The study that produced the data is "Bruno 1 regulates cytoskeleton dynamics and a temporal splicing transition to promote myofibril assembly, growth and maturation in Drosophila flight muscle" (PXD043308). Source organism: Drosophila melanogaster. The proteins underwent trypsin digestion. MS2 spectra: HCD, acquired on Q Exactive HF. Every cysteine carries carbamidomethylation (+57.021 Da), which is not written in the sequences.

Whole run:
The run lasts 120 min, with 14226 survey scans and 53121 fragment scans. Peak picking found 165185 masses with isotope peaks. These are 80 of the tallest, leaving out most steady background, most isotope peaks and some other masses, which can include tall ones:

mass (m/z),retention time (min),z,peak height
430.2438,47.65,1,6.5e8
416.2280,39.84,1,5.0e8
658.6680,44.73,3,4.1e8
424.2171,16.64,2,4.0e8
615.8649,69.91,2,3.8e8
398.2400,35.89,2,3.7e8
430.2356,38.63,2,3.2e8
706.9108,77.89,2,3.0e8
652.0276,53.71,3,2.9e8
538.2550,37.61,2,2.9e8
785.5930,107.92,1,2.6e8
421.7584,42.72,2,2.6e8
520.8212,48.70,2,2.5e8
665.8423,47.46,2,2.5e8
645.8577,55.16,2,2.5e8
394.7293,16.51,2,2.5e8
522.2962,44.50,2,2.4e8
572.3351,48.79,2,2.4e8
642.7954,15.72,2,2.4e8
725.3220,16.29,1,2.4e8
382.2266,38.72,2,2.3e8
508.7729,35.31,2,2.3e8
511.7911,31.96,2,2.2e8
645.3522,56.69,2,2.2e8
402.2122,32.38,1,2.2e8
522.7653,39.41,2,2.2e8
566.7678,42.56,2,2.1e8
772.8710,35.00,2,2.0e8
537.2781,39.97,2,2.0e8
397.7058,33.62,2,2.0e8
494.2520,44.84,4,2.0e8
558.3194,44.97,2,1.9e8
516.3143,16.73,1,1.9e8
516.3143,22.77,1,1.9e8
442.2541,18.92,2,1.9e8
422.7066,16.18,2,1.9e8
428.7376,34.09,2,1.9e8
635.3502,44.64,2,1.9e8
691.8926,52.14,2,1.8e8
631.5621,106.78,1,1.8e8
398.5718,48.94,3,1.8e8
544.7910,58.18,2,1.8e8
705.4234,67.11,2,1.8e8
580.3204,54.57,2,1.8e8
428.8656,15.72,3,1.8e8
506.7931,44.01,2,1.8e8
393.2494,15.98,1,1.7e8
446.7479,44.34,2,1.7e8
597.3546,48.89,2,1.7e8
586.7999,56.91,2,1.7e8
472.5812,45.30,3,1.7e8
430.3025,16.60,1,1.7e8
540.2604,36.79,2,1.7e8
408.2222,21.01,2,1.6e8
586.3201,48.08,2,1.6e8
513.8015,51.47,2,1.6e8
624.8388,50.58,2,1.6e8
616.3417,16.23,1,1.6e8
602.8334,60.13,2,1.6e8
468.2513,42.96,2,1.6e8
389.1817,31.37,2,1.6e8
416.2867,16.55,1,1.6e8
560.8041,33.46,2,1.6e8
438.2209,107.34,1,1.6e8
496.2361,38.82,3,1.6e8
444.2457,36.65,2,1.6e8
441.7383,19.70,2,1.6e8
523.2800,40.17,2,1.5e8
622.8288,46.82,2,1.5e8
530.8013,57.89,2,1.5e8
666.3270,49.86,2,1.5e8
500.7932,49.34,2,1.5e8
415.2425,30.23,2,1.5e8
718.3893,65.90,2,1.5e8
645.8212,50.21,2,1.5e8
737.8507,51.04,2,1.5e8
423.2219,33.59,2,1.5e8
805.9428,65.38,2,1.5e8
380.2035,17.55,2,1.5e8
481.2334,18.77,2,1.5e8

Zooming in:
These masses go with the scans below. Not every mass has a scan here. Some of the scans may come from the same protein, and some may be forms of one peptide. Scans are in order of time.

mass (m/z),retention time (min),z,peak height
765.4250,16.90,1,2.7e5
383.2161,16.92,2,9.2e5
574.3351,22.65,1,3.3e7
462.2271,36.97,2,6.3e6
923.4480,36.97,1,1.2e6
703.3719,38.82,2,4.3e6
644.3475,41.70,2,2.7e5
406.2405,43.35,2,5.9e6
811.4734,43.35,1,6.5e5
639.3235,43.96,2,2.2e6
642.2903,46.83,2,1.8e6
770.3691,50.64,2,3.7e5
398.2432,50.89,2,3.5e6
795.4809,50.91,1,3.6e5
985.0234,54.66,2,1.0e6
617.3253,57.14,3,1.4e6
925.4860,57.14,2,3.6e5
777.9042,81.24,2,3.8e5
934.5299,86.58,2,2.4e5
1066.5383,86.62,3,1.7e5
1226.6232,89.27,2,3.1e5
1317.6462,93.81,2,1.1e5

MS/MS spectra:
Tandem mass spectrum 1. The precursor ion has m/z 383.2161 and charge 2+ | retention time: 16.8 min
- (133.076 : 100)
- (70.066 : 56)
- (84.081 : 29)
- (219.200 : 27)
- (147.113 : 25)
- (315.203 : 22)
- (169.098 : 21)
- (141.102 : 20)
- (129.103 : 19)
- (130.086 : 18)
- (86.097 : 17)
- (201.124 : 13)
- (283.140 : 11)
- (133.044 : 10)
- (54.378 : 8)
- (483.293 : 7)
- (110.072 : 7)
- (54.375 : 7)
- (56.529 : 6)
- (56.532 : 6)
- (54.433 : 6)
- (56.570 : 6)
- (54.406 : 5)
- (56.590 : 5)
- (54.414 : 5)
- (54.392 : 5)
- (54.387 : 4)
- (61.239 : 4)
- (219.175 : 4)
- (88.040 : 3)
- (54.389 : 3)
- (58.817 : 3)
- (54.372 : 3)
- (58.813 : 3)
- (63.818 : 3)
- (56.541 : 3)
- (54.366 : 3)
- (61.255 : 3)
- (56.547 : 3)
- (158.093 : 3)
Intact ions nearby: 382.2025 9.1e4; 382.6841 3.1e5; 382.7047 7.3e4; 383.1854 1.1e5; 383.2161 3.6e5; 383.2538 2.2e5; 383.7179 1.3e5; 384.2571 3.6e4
Match: PANPAPAK (confidence 0.90)
From: Isoform A of Arginine kinase 1 (Argk1, P48610-2)
Marked peaks: 70.066 = imm P | 84.081 = imm K-NH3 | 129.103 = y1-H2O | 130.086 = y1-NH3 | 141.102 = a2 | 147.113 = y1 | 169.098 = b2 | 201.124 = y2-NH3 | 283.140 = b3 | 315.203 = y3 | 483.293 = y5

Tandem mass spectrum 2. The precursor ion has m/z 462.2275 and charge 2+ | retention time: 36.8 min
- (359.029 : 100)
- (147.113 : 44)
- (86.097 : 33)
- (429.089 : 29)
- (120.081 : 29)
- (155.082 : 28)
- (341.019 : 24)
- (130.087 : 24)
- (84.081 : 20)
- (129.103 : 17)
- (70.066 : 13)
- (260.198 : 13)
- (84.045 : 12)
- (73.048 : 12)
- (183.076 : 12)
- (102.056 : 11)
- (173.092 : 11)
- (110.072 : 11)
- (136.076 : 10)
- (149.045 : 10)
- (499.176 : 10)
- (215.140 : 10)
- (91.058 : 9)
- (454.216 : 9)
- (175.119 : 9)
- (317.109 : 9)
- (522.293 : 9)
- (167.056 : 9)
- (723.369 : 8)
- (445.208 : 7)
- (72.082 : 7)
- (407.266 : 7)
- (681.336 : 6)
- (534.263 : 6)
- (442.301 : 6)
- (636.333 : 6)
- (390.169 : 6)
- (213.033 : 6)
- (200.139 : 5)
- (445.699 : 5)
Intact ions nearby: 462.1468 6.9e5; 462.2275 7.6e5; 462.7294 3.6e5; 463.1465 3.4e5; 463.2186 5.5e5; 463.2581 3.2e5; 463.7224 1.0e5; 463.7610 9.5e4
Match: EASNDFIK (confidence 0.99)
From: Isoform A of Arginine kinase 1 (Argk1, P48610-2)
Marked peaks: 84.045 = imm E-H2O | 84.081 = imm K-NH3 | 86.097 = imm L/I | 102.056 = a1 | 120.081 = imm F | 129.103 = y1-H2O | 130.087 = y1-NH3 | 147.113 = y1 | 173.092 = a2 | 183.076 = b2-H2O | 260.198 = y2 | 317.109 = int(SND) | 407.266 = y3 | 499.176 = b5-H2O | 522.293 = y4 | 636.333 = y5 | 723.369 = y6

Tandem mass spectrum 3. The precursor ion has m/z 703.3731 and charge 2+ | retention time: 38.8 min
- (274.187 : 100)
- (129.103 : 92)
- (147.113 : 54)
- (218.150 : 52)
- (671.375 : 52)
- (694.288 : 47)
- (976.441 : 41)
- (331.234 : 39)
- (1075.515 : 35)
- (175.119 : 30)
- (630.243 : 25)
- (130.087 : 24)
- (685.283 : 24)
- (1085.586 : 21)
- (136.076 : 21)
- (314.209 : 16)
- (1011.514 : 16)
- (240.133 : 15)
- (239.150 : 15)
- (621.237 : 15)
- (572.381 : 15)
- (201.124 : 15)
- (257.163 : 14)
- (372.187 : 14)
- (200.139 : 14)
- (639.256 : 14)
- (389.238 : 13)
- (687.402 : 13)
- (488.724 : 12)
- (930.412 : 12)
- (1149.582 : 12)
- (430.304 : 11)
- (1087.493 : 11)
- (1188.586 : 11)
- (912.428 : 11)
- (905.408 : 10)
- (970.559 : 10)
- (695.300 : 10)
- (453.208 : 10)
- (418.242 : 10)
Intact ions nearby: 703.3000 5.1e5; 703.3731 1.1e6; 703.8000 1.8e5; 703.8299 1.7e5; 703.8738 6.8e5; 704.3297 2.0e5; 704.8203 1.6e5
Match: KQDTM[+15.9949]VDAAVLAK (confidence 0.99)
From: Isoform A of Arginine kinase 1 (Argk1, P48610-2) (or a close relative)
Marked peaks: 129.103 = y1-H2O | 130.087 = y1-NH3 | 147.113 = y1 | 200.139 = y2-H2O | 201.124 = y2-NH3 | 218.150 = y2 | 239.150 = b2-H2O | 240.133 = b2-NH3 | 257.163 = b2 | 314.209 = y3-NH3 | 331.234 = y3 | 372.187 = b3 | 430.304 = y4 | 453.208 = b8²⁺ | 488.724 = b9²⁺ | 572.381 = y6 | 671.375 = p-CH4SO²⁺ | 687.402 = y7 | 905.408 = b8 | 970.559 = y10-CH4SO | 976.441 = b9 | 1011.514 = b10-CH4SO | 1075.515 = b10 | 1085.586 = y11-CH4SO | 1149.582 = y11 | 1188.586 = b11

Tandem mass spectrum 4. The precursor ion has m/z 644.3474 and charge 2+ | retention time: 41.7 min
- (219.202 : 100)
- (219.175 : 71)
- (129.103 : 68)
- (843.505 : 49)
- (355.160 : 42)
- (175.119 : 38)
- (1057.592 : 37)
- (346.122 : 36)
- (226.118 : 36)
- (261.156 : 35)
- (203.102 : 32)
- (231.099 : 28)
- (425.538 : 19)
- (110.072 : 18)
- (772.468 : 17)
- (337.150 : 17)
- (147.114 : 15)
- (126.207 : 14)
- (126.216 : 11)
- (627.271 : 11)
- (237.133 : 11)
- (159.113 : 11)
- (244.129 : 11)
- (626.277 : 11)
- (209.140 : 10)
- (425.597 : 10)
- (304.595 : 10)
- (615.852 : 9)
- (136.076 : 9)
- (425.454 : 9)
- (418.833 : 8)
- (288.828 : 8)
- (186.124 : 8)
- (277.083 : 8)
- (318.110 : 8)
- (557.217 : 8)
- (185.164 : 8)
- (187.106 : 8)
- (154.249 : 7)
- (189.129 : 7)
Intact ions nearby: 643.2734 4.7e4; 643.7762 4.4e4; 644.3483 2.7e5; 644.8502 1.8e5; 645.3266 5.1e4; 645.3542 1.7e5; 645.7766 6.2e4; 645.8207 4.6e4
Match: TEDVAEQVIKR (confidence 0.98)
From: Surfeit locus protein 4 homolog (Surf4, O18405)
Marked peaks: 175.119 = y1 | 203.102 = a2 | 231.099 = b2 | 346.122 = b3 | 627.271 = b6-H2O | 772.468 = y6 | 843.505 = y7 | 1057.592 = y9

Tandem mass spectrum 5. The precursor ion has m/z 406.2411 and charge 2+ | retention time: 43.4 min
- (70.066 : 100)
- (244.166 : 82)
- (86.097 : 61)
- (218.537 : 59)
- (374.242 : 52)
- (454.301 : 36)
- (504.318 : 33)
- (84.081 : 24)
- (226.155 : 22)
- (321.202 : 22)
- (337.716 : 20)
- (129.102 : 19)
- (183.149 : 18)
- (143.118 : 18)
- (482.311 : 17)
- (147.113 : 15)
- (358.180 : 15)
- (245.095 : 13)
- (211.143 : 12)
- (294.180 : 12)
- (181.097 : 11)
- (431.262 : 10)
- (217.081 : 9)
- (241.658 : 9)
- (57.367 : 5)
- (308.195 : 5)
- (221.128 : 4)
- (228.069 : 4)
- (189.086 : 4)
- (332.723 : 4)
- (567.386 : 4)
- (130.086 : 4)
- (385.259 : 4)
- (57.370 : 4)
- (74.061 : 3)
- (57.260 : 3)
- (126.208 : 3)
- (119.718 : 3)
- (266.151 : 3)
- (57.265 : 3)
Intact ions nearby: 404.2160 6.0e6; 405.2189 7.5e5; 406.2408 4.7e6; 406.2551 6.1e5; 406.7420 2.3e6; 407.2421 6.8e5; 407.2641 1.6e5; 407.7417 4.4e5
Match: M[+15.9949]PIPLPK (confidence 0.99)
From: Isoform A of Arginine kinase 1 (Argk1, P48610-2)
Marked peaks: 70.066 = imm P | 84.081 = imm K-NH3 | 86.097 = imm L/I | 129.102 = y1-H2O | 130.086 = y1-NH3 | 147.113 = y1 | 181.097 = b2-CH4SO | 183.149 = int(PI-CO) | 211.143 = int(PI) | 226.155 = y2-H2O | 244.166 = y2 | 245.095 = b2 | 294.180 = b3-CH4SO | 308.195 = int(PIP) | 332.723 = y6²⁺ | 358.180 = b3 | 374.242 = p-CH4SO²⁺ | 454.301 = y4 | 504.318 = b5-CH4SO | 567.386 = y5

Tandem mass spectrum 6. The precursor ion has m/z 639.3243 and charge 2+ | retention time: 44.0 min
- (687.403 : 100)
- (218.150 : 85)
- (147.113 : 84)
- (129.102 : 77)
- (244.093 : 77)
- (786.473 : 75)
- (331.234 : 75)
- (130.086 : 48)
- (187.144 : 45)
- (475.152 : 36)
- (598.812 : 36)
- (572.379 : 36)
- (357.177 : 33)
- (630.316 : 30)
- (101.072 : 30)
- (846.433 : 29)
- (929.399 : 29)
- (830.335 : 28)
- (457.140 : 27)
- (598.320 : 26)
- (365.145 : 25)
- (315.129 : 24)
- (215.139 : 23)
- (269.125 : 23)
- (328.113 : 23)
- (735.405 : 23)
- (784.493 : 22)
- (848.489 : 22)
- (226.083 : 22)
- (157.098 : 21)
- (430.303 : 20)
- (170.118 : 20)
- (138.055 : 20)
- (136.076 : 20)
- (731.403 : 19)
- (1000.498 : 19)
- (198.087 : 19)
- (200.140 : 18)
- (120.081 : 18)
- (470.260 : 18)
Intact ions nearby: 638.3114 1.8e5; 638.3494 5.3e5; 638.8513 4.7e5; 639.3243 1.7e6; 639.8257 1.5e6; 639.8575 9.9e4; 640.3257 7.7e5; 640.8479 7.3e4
Relative to scan 3, this peptide measures about 128.10 Da lighter. Shared peaks include scan 3's y1, y2, y3, y4, y6 and y7. Moved by the same mass: scan 3's b3 to 244.093 (b2 here).
Match: QDTM[+15.9949]VDAAVLAK (confidence 0.99)
From: Isoform A of Arginine kinase 1 (Argk1, P48610-2) (or a close relative)
Marked peaks: 101.072 = a1 | 129.102 = y1-H2O | 130.086 = y1-NH3 | 147.113 = y1 | 200.140 = y2-H2O | 218.150 = y2 | 226.083 = b2-H2O | 244.093 = b2 | 328.113 = b3-NH3 | 331.234 = y3 | 357.177 = int(VDAA) | 430.303 = y4 | 475.152 = b4-NH3 | 572.379 = y6 | 630.316 = p-H2O²⁺ | 687.403 = y7 | 786.473 = y8 | 830.335 = b8-H2O | 929.399 = b9-H2O

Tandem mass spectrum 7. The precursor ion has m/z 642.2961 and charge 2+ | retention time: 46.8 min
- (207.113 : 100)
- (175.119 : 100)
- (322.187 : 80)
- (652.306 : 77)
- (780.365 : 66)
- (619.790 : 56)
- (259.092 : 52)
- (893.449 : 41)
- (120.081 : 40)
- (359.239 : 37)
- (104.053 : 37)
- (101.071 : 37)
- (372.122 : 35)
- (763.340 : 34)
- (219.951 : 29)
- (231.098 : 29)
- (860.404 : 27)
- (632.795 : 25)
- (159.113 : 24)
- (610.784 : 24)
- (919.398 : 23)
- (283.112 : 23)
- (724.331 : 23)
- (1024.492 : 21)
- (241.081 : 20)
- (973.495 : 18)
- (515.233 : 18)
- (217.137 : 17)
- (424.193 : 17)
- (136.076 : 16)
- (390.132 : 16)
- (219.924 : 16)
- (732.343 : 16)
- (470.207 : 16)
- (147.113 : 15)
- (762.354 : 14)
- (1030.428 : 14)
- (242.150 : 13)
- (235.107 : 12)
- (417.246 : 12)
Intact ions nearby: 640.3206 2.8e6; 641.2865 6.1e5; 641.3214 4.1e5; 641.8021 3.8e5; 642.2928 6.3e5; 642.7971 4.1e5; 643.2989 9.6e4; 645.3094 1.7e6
Match: EEMLQSQDFR via the M+1 peak (confidence 0.90); alternatively M[+15.9949]YIQWNEQR (confidence 0.05)
The fragments do not clearly separate these candidates.
From: Alpha-actinin, sarcomeric (Actn, P18091)
Marked peaks (top candidate): 101.071 = imm Q | 104.053 = imm M | 120.081 = imm F | 175.119 = y1 | 231.098 = a2 | 241.081 = b2-H2O | 242.150 = int(LQ) | 259.092 = b2 | 322.187 = y2 | 372.122 = b3-H2O | 390.132 = b3 | 652.306 = y5 | 762.354 = y6-H2O | 763.340 = y6-NH3 | 780.365 = y6 | 893.449 = y7 | 1024.492 = y8

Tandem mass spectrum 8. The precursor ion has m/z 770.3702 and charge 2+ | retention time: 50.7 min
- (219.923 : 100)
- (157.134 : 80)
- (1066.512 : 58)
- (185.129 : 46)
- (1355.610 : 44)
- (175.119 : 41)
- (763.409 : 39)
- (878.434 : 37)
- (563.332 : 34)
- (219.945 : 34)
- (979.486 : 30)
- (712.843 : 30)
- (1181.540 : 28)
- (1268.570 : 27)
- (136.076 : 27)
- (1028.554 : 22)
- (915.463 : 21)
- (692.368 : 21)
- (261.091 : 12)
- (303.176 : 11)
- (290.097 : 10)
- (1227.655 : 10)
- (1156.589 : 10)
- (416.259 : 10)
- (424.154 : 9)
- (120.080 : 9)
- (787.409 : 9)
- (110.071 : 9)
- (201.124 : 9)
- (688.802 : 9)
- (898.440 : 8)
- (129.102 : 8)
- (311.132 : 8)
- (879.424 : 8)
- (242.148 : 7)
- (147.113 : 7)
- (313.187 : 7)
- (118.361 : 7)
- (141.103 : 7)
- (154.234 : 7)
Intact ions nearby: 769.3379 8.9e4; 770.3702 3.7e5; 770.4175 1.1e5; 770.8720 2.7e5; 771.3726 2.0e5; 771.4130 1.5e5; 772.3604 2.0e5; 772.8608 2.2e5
Match: ALSSDSTDAEFLQR (confidence 0.99)
From: Sphingomyelin phosphodiesterase (Asm, D6W4U0)
Marked peaks: 120.080 = imm F | 157.134 = a2 | 175.119 = y1 | 185.129 = b2 | 201.124 = int(LS) | 242.148 = int(LQ) | 290.097 = int(SSD) | 303.176 = y2 | 416.259 = y3 | 563.332 = y4 | 692.368 = y5 | 763.409 = y6 | 878.434 = y7 | 979.486 = y8 | 1066.512 = y9 | 1181.540 = y10 | 1268.570 = y11 | 1355.610 = y12

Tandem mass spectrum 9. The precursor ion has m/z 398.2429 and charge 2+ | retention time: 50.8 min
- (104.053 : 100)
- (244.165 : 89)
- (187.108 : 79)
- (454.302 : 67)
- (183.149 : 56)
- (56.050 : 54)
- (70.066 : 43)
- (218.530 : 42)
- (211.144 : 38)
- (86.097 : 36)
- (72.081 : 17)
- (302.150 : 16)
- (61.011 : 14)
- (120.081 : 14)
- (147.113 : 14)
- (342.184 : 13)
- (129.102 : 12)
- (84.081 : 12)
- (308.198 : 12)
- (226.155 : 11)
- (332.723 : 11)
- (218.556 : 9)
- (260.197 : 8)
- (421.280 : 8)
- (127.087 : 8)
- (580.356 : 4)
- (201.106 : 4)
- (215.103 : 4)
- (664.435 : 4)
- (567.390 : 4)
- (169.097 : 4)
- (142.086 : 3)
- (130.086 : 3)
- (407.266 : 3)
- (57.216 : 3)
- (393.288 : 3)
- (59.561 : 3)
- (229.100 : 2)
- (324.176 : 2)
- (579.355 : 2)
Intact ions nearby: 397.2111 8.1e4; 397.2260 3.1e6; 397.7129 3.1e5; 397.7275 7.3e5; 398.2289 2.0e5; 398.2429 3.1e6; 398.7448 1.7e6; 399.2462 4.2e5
Against scan 5, this peptide measures about 16.00 Da lighter. Recurring here: that scan's y1, y2, y4, y5 and y6²⁺. Shifted by that mass: scan 5's b2 to 229.100, b3 to 342.184.
Match: MPIPLPK (confidence 0.99)
From: Isoform A of Arginine kinase 1 (Argk1, P48610-2)
Marked peaks: 70.066 = imm P | 84.081 = imm K-NH3 | 86.097 = imm L/I | 104.053 = imm M | 129.102 = y1-H2O | 130.086 = y1-NH3 | 147.113 = y1 | 183.149 = int(PI-CO) | 201.106 = a2 | 211.144 = int(PI) | 226.155 = y2-H2O | 229.100 = b2 | 244.165 = y2 | 308.198 = int(PIP) | 324.176 = b3-H2O | 332.723 = y6²⁺ | 342.184 = b3 | 421.280 = int(PIPL) | 454.302 = y4 | 567.390 = y5 | 664.435 = y6

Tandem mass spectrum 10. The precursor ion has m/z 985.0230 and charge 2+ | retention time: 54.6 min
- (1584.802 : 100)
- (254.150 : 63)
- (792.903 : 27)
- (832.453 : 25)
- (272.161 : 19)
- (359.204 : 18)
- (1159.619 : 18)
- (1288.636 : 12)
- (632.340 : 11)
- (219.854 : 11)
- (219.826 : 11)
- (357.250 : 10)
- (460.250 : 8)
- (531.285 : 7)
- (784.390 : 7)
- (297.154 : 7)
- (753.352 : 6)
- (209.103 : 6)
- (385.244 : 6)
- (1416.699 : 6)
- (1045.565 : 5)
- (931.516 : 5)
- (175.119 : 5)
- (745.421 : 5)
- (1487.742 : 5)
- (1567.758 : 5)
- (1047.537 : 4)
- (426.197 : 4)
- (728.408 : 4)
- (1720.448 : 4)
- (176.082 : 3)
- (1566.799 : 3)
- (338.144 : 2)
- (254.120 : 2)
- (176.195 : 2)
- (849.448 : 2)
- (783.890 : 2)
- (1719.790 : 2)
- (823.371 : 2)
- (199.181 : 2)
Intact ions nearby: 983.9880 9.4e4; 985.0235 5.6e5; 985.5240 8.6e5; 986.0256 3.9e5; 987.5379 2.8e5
Match: ASLIPAQENNVSLTATPSR (confidence 0.99)
From: Endonuclease (EndoG, Q7JXB9)
Marked peaks: 175.119 = y1 | 254.150 = b3-H2O | 272.161 = b3 | 297.154 = int(PAQ) | 357.250 = a4 | 359.204 = y3 | 385.244 = b4 | 426.197 = int(PAQE) | 460.250 = y4 | 531.285 = y5 | 632.340 = y6 | 745.421 = y7 | 783.890 = y15-H2O²⁺ | 784.390 = y15-NH3²⁺ | 792.903 = y15²⁺ | 832.453 = y8 | 849.448 = y16²⁺ | 931.516 = y9 | 1045.565 = y10 | 1159.619 = y11 | 1288.636 = y12 | 1416.699 = y13 | 1487.742 = y14 | 1566.799 = y15-H2O | 1567.758 = y15-NH3 | 1584.802 = y15

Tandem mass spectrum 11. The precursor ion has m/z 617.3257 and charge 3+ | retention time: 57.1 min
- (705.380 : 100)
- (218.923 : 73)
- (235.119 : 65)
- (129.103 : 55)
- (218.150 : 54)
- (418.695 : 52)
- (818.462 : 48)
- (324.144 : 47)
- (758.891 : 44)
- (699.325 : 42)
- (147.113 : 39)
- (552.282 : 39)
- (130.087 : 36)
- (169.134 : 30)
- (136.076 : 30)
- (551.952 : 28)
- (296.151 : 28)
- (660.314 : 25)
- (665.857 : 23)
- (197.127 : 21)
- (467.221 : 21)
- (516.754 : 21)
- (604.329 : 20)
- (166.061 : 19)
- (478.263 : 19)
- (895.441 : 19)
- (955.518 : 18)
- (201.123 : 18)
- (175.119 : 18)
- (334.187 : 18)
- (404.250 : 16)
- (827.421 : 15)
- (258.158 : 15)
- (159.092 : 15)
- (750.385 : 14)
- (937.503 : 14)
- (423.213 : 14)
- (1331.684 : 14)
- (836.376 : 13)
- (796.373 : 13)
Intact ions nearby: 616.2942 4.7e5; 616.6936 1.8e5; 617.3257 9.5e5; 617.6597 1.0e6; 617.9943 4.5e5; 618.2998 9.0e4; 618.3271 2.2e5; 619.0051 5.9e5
Match: VPHWVFEHLTAESVAK (confidence 0.99)
From: Endonuclease (EndoG, Q7JXB9)
Marked peaks: 129.103 = y1-H2O | 130.087 = y1-NH3 | 147.113 = y1 | 159.092 = imm W | 169.134 = a2 | 197.127 = b2 | 201.123 = y2-NH3 | 218.150 = y2 | 235.119 = int(PH) | 296.151 = int(HW-CO) | 324.144 = int(HW) | 334.187 = b3 | 404.250 = y4 | 423.213 = int(HWV) | 478.263 = y9²⁺ | 516.754 = b8²⁺ | 551.952 = y14³⁺ | 552.282 = y14³⁺ 13C | 604.329 = y6 | 665.857 = y12²⁺ | 705.380 = y7 | 750.385 = y13-NH3²⁺ | 758.891 = y13²⁺ | 796.373 = int(PHWVFE) | 818.462 = y8 | 827.421 = y14²⁺ | 895.441 = b7 | 937.503 = y9-H2O | 955.518 = y9

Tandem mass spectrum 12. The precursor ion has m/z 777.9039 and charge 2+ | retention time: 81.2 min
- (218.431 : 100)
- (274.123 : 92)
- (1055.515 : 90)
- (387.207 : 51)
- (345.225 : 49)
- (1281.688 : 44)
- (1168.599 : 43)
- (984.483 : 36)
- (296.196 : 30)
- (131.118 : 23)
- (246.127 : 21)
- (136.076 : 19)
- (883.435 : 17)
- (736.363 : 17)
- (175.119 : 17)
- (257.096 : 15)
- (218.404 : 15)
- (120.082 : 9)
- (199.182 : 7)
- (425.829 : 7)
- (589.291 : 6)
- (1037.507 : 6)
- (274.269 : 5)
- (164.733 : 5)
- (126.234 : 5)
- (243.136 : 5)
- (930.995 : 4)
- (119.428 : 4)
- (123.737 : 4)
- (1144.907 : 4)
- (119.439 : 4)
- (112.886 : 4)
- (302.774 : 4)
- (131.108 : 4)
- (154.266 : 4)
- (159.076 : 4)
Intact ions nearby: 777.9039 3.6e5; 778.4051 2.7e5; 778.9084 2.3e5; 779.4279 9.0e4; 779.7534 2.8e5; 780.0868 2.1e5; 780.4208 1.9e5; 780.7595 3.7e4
Match: LCLIATFFEDGLR (confidence 0.99)
From: Surfeit locus protein 4 homolog (Surf4, O18405)
Marked peaks: 120.082 = imm F | 175.119 = y1 | 246.127 = a2 | 274.123 = b2 | 345.225 = y3 | 387.207 = b3 | 589.291 = y5 | 736.363 = y6 | 883.435 = y7 | 984.483 = y8 | 1037.507 = y9-H2O | 1055.515 = y9 | 1168.599 = y10 | 1281.688 = y11

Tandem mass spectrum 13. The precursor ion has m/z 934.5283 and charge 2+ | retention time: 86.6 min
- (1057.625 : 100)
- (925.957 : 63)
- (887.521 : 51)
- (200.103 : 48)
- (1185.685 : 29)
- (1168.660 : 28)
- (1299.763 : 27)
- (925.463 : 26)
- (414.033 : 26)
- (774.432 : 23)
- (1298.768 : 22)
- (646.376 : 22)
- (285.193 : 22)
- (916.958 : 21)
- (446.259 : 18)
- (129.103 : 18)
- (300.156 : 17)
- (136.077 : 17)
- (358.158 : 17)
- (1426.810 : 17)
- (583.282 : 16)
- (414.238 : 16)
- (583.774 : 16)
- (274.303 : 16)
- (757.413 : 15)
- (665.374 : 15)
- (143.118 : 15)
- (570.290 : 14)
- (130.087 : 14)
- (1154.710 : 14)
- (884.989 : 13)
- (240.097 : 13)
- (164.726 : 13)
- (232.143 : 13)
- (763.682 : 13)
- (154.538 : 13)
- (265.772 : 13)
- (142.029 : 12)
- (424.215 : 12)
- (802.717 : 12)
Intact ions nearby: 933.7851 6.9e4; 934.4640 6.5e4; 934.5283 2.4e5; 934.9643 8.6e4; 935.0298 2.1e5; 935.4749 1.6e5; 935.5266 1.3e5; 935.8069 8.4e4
Match: AAGLEQLQGLLQSLGELK (confidence 0.99)
From: Reticulon-like protein (Rtnl1-RD, C6TP45)
Marked peaks: 129.103 = y1-H2O | 130.087 = y1-NH3 | 200.103 = b3 | 300.156 = int(GLE) | 424.215 = b5-H2O | 446.259 = y4 | 570.290 = b6 | 646.376 = y6 | 757.413 = y7-NH3 | 774.432 = y7 | 887.521 = y8 | 1057.625 = y10 | 1168.660 = y11-NH3 | 1185.685 = y11 | 1298.768 = y12 | 1299.763 = y12 13C | 1426.810 = y13

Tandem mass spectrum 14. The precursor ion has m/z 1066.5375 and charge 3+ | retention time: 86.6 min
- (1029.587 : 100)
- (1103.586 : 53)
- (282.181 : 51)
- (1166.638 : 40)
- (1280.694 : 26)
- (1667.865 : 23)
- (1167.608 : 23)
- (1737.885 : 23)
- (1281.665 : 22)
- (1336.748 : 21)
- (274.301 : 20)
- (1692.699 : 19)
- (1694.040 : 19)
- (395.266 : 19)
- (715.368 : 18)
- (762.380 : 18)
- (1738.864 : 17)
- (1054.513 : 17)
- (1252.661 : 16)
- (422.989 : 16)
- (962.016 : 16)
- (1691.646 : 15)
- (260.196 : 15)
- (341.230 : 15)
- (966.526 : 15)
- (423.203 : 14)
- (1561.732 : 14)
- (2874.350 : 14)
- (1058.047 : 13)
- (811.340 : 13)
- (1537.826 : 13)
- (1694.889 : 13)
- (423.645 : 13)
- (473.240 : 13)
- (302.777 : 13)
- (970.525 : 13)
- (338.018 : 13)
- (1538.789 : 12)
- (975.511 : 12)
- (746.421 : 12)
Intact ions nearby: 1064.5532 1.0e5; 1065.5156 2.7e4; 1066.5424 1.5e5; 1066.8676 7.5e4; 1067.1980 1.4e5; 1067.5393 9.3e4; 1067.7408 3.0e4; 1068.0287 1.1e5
Match: ALRPSDWNNLLNELTNNQELFELYYK (confidence 0.90)
From: Sphingomyelin phosphodiesterase (Asm, D6W4U0)
Marked peaks: 341.230 = b3 | 423.203 = y6-NH3²⁺ | 473.240 = y3 | 715.368 = y5 | 762.380 = b13²⁺ | 975.511 = y7 | 1054.513 = b9 | 1167.608 = b10 | 1280.694 = b11 | 1561.732 = y12 | 1737.885 = b15

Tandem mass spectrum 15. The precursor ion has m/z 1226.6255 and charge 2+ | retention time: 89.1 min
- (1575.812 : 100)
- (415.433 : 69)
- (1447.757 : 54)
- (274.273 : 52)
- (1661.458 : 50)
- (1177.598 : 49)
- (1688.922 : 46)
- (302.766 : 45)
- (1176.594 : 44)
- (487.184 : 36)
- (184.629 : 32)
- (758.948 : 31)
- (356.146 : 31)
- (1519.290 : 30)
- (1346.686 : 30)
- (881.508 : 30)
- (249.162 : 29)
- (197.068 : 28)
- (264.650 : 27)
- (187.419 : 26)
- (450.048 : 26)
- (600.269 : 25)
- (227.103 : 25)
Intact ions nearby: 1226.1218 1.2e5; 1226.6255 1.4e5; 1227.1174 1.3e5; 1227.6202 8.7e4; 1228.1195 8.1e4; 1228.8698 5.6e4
Match: no peptide assigned

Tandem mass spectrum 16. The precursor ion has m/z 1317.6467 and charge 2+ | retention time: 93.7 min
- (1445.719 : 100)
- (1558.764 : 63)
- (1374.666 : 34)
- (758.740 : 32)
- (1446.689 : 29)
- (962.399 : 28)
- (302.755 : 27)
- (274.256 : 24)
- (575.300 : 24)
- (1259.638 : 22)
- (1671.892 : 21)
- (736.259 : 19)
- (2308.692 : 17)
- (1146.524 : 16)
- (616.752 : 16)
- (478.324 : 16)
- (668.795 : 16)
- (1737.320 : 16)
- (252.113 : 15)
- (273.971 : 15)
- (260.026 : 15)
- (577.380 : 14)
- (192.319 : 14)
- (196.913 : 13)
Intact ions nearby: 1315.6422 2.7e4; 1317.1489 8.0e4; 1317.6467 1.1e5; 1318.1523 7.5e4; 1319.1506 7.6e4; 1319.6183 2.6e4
Match: no confident match

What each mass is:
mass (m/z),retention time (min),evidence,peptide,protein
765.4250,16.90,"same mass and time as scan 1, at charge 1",PANPAPAK,Argk1
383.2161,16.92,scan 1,PANPAPAK,Argk1
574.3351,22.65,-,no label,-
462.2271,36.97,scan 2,EASNDFIK,Argk1
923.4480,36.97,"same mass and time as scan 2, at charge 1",EASNDFIK,Argk1
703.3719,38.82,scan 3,KQDTM[+15.9949]VDAAVLAK,Argk1 (or a close relative)
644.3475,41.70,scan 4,TEDVAEQVIKR,Surf4
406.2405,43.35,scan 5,M[+15.9949]PIPLPK,Argk1
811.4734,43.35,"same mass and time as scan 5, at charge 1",M[+15.9949]PIPLPK,Argk1
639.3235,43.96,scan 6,QDTM[+15.9949]VDAAVLAK,Argk1 (or a close relative)
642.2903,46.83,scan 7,EEMLQSQDFR via the M+1 peak,Actn
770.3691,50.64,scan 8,ALSSDSTDAEFLQR,Asm
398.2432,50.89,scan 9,MPIPLPK,Argk1
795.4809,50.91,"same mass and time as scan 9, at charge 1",MPIPLPK,Argk1
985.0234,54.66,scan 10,ASLIPAQENNVSLTATPSR,EndoG
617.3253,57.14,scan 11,VPHWVFEHLTAESVAK,EndoG
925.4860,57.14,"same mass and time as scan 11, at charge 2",VPHWVFEHLTAESVAK,EndoG
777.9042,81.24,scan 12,LCLIATFFEDGLR,Surf4
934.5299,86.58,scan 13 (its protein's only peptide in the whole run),AAGLEQLQGLLQSLGELK,Rtnl1-RD (rests on one peptide)
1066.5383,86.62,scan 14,ALRPSDWNNLLNELTNNQELFELYYK,Asm
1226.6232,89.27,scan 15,no label,-
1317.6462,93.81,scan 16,no label,-

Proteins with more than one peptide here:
- Scans 1, 2, 3, 5, 6 and 9: 5 peptides of Isoform A of Arginine kinase 1 (Argk1, P48610-2). These scans cover residues 36-43, 131-137, 176-183 and 203-215 of its 562 residues. 2 of the peptides could also come from a close relative.
- Scans 4 and 12: 2 peptides of Surfeit locus protein 4 homolog (Surf4, O18405). These scans cover residues 11-21 and 32-44 of its 270 residues.
- Scans 8 and 14: 2 peptides of Sphingomyelin phosphodiesterase (Asm, D6W4U0). These scans cover residues 117-130 and 650-675 of its 764 residues.
- Scans 10 and 11: 2 peptides of Endonuclease (EndoG, Q7JXB9). These scans cover residues 54-72 and 103-118 of its 310 residues.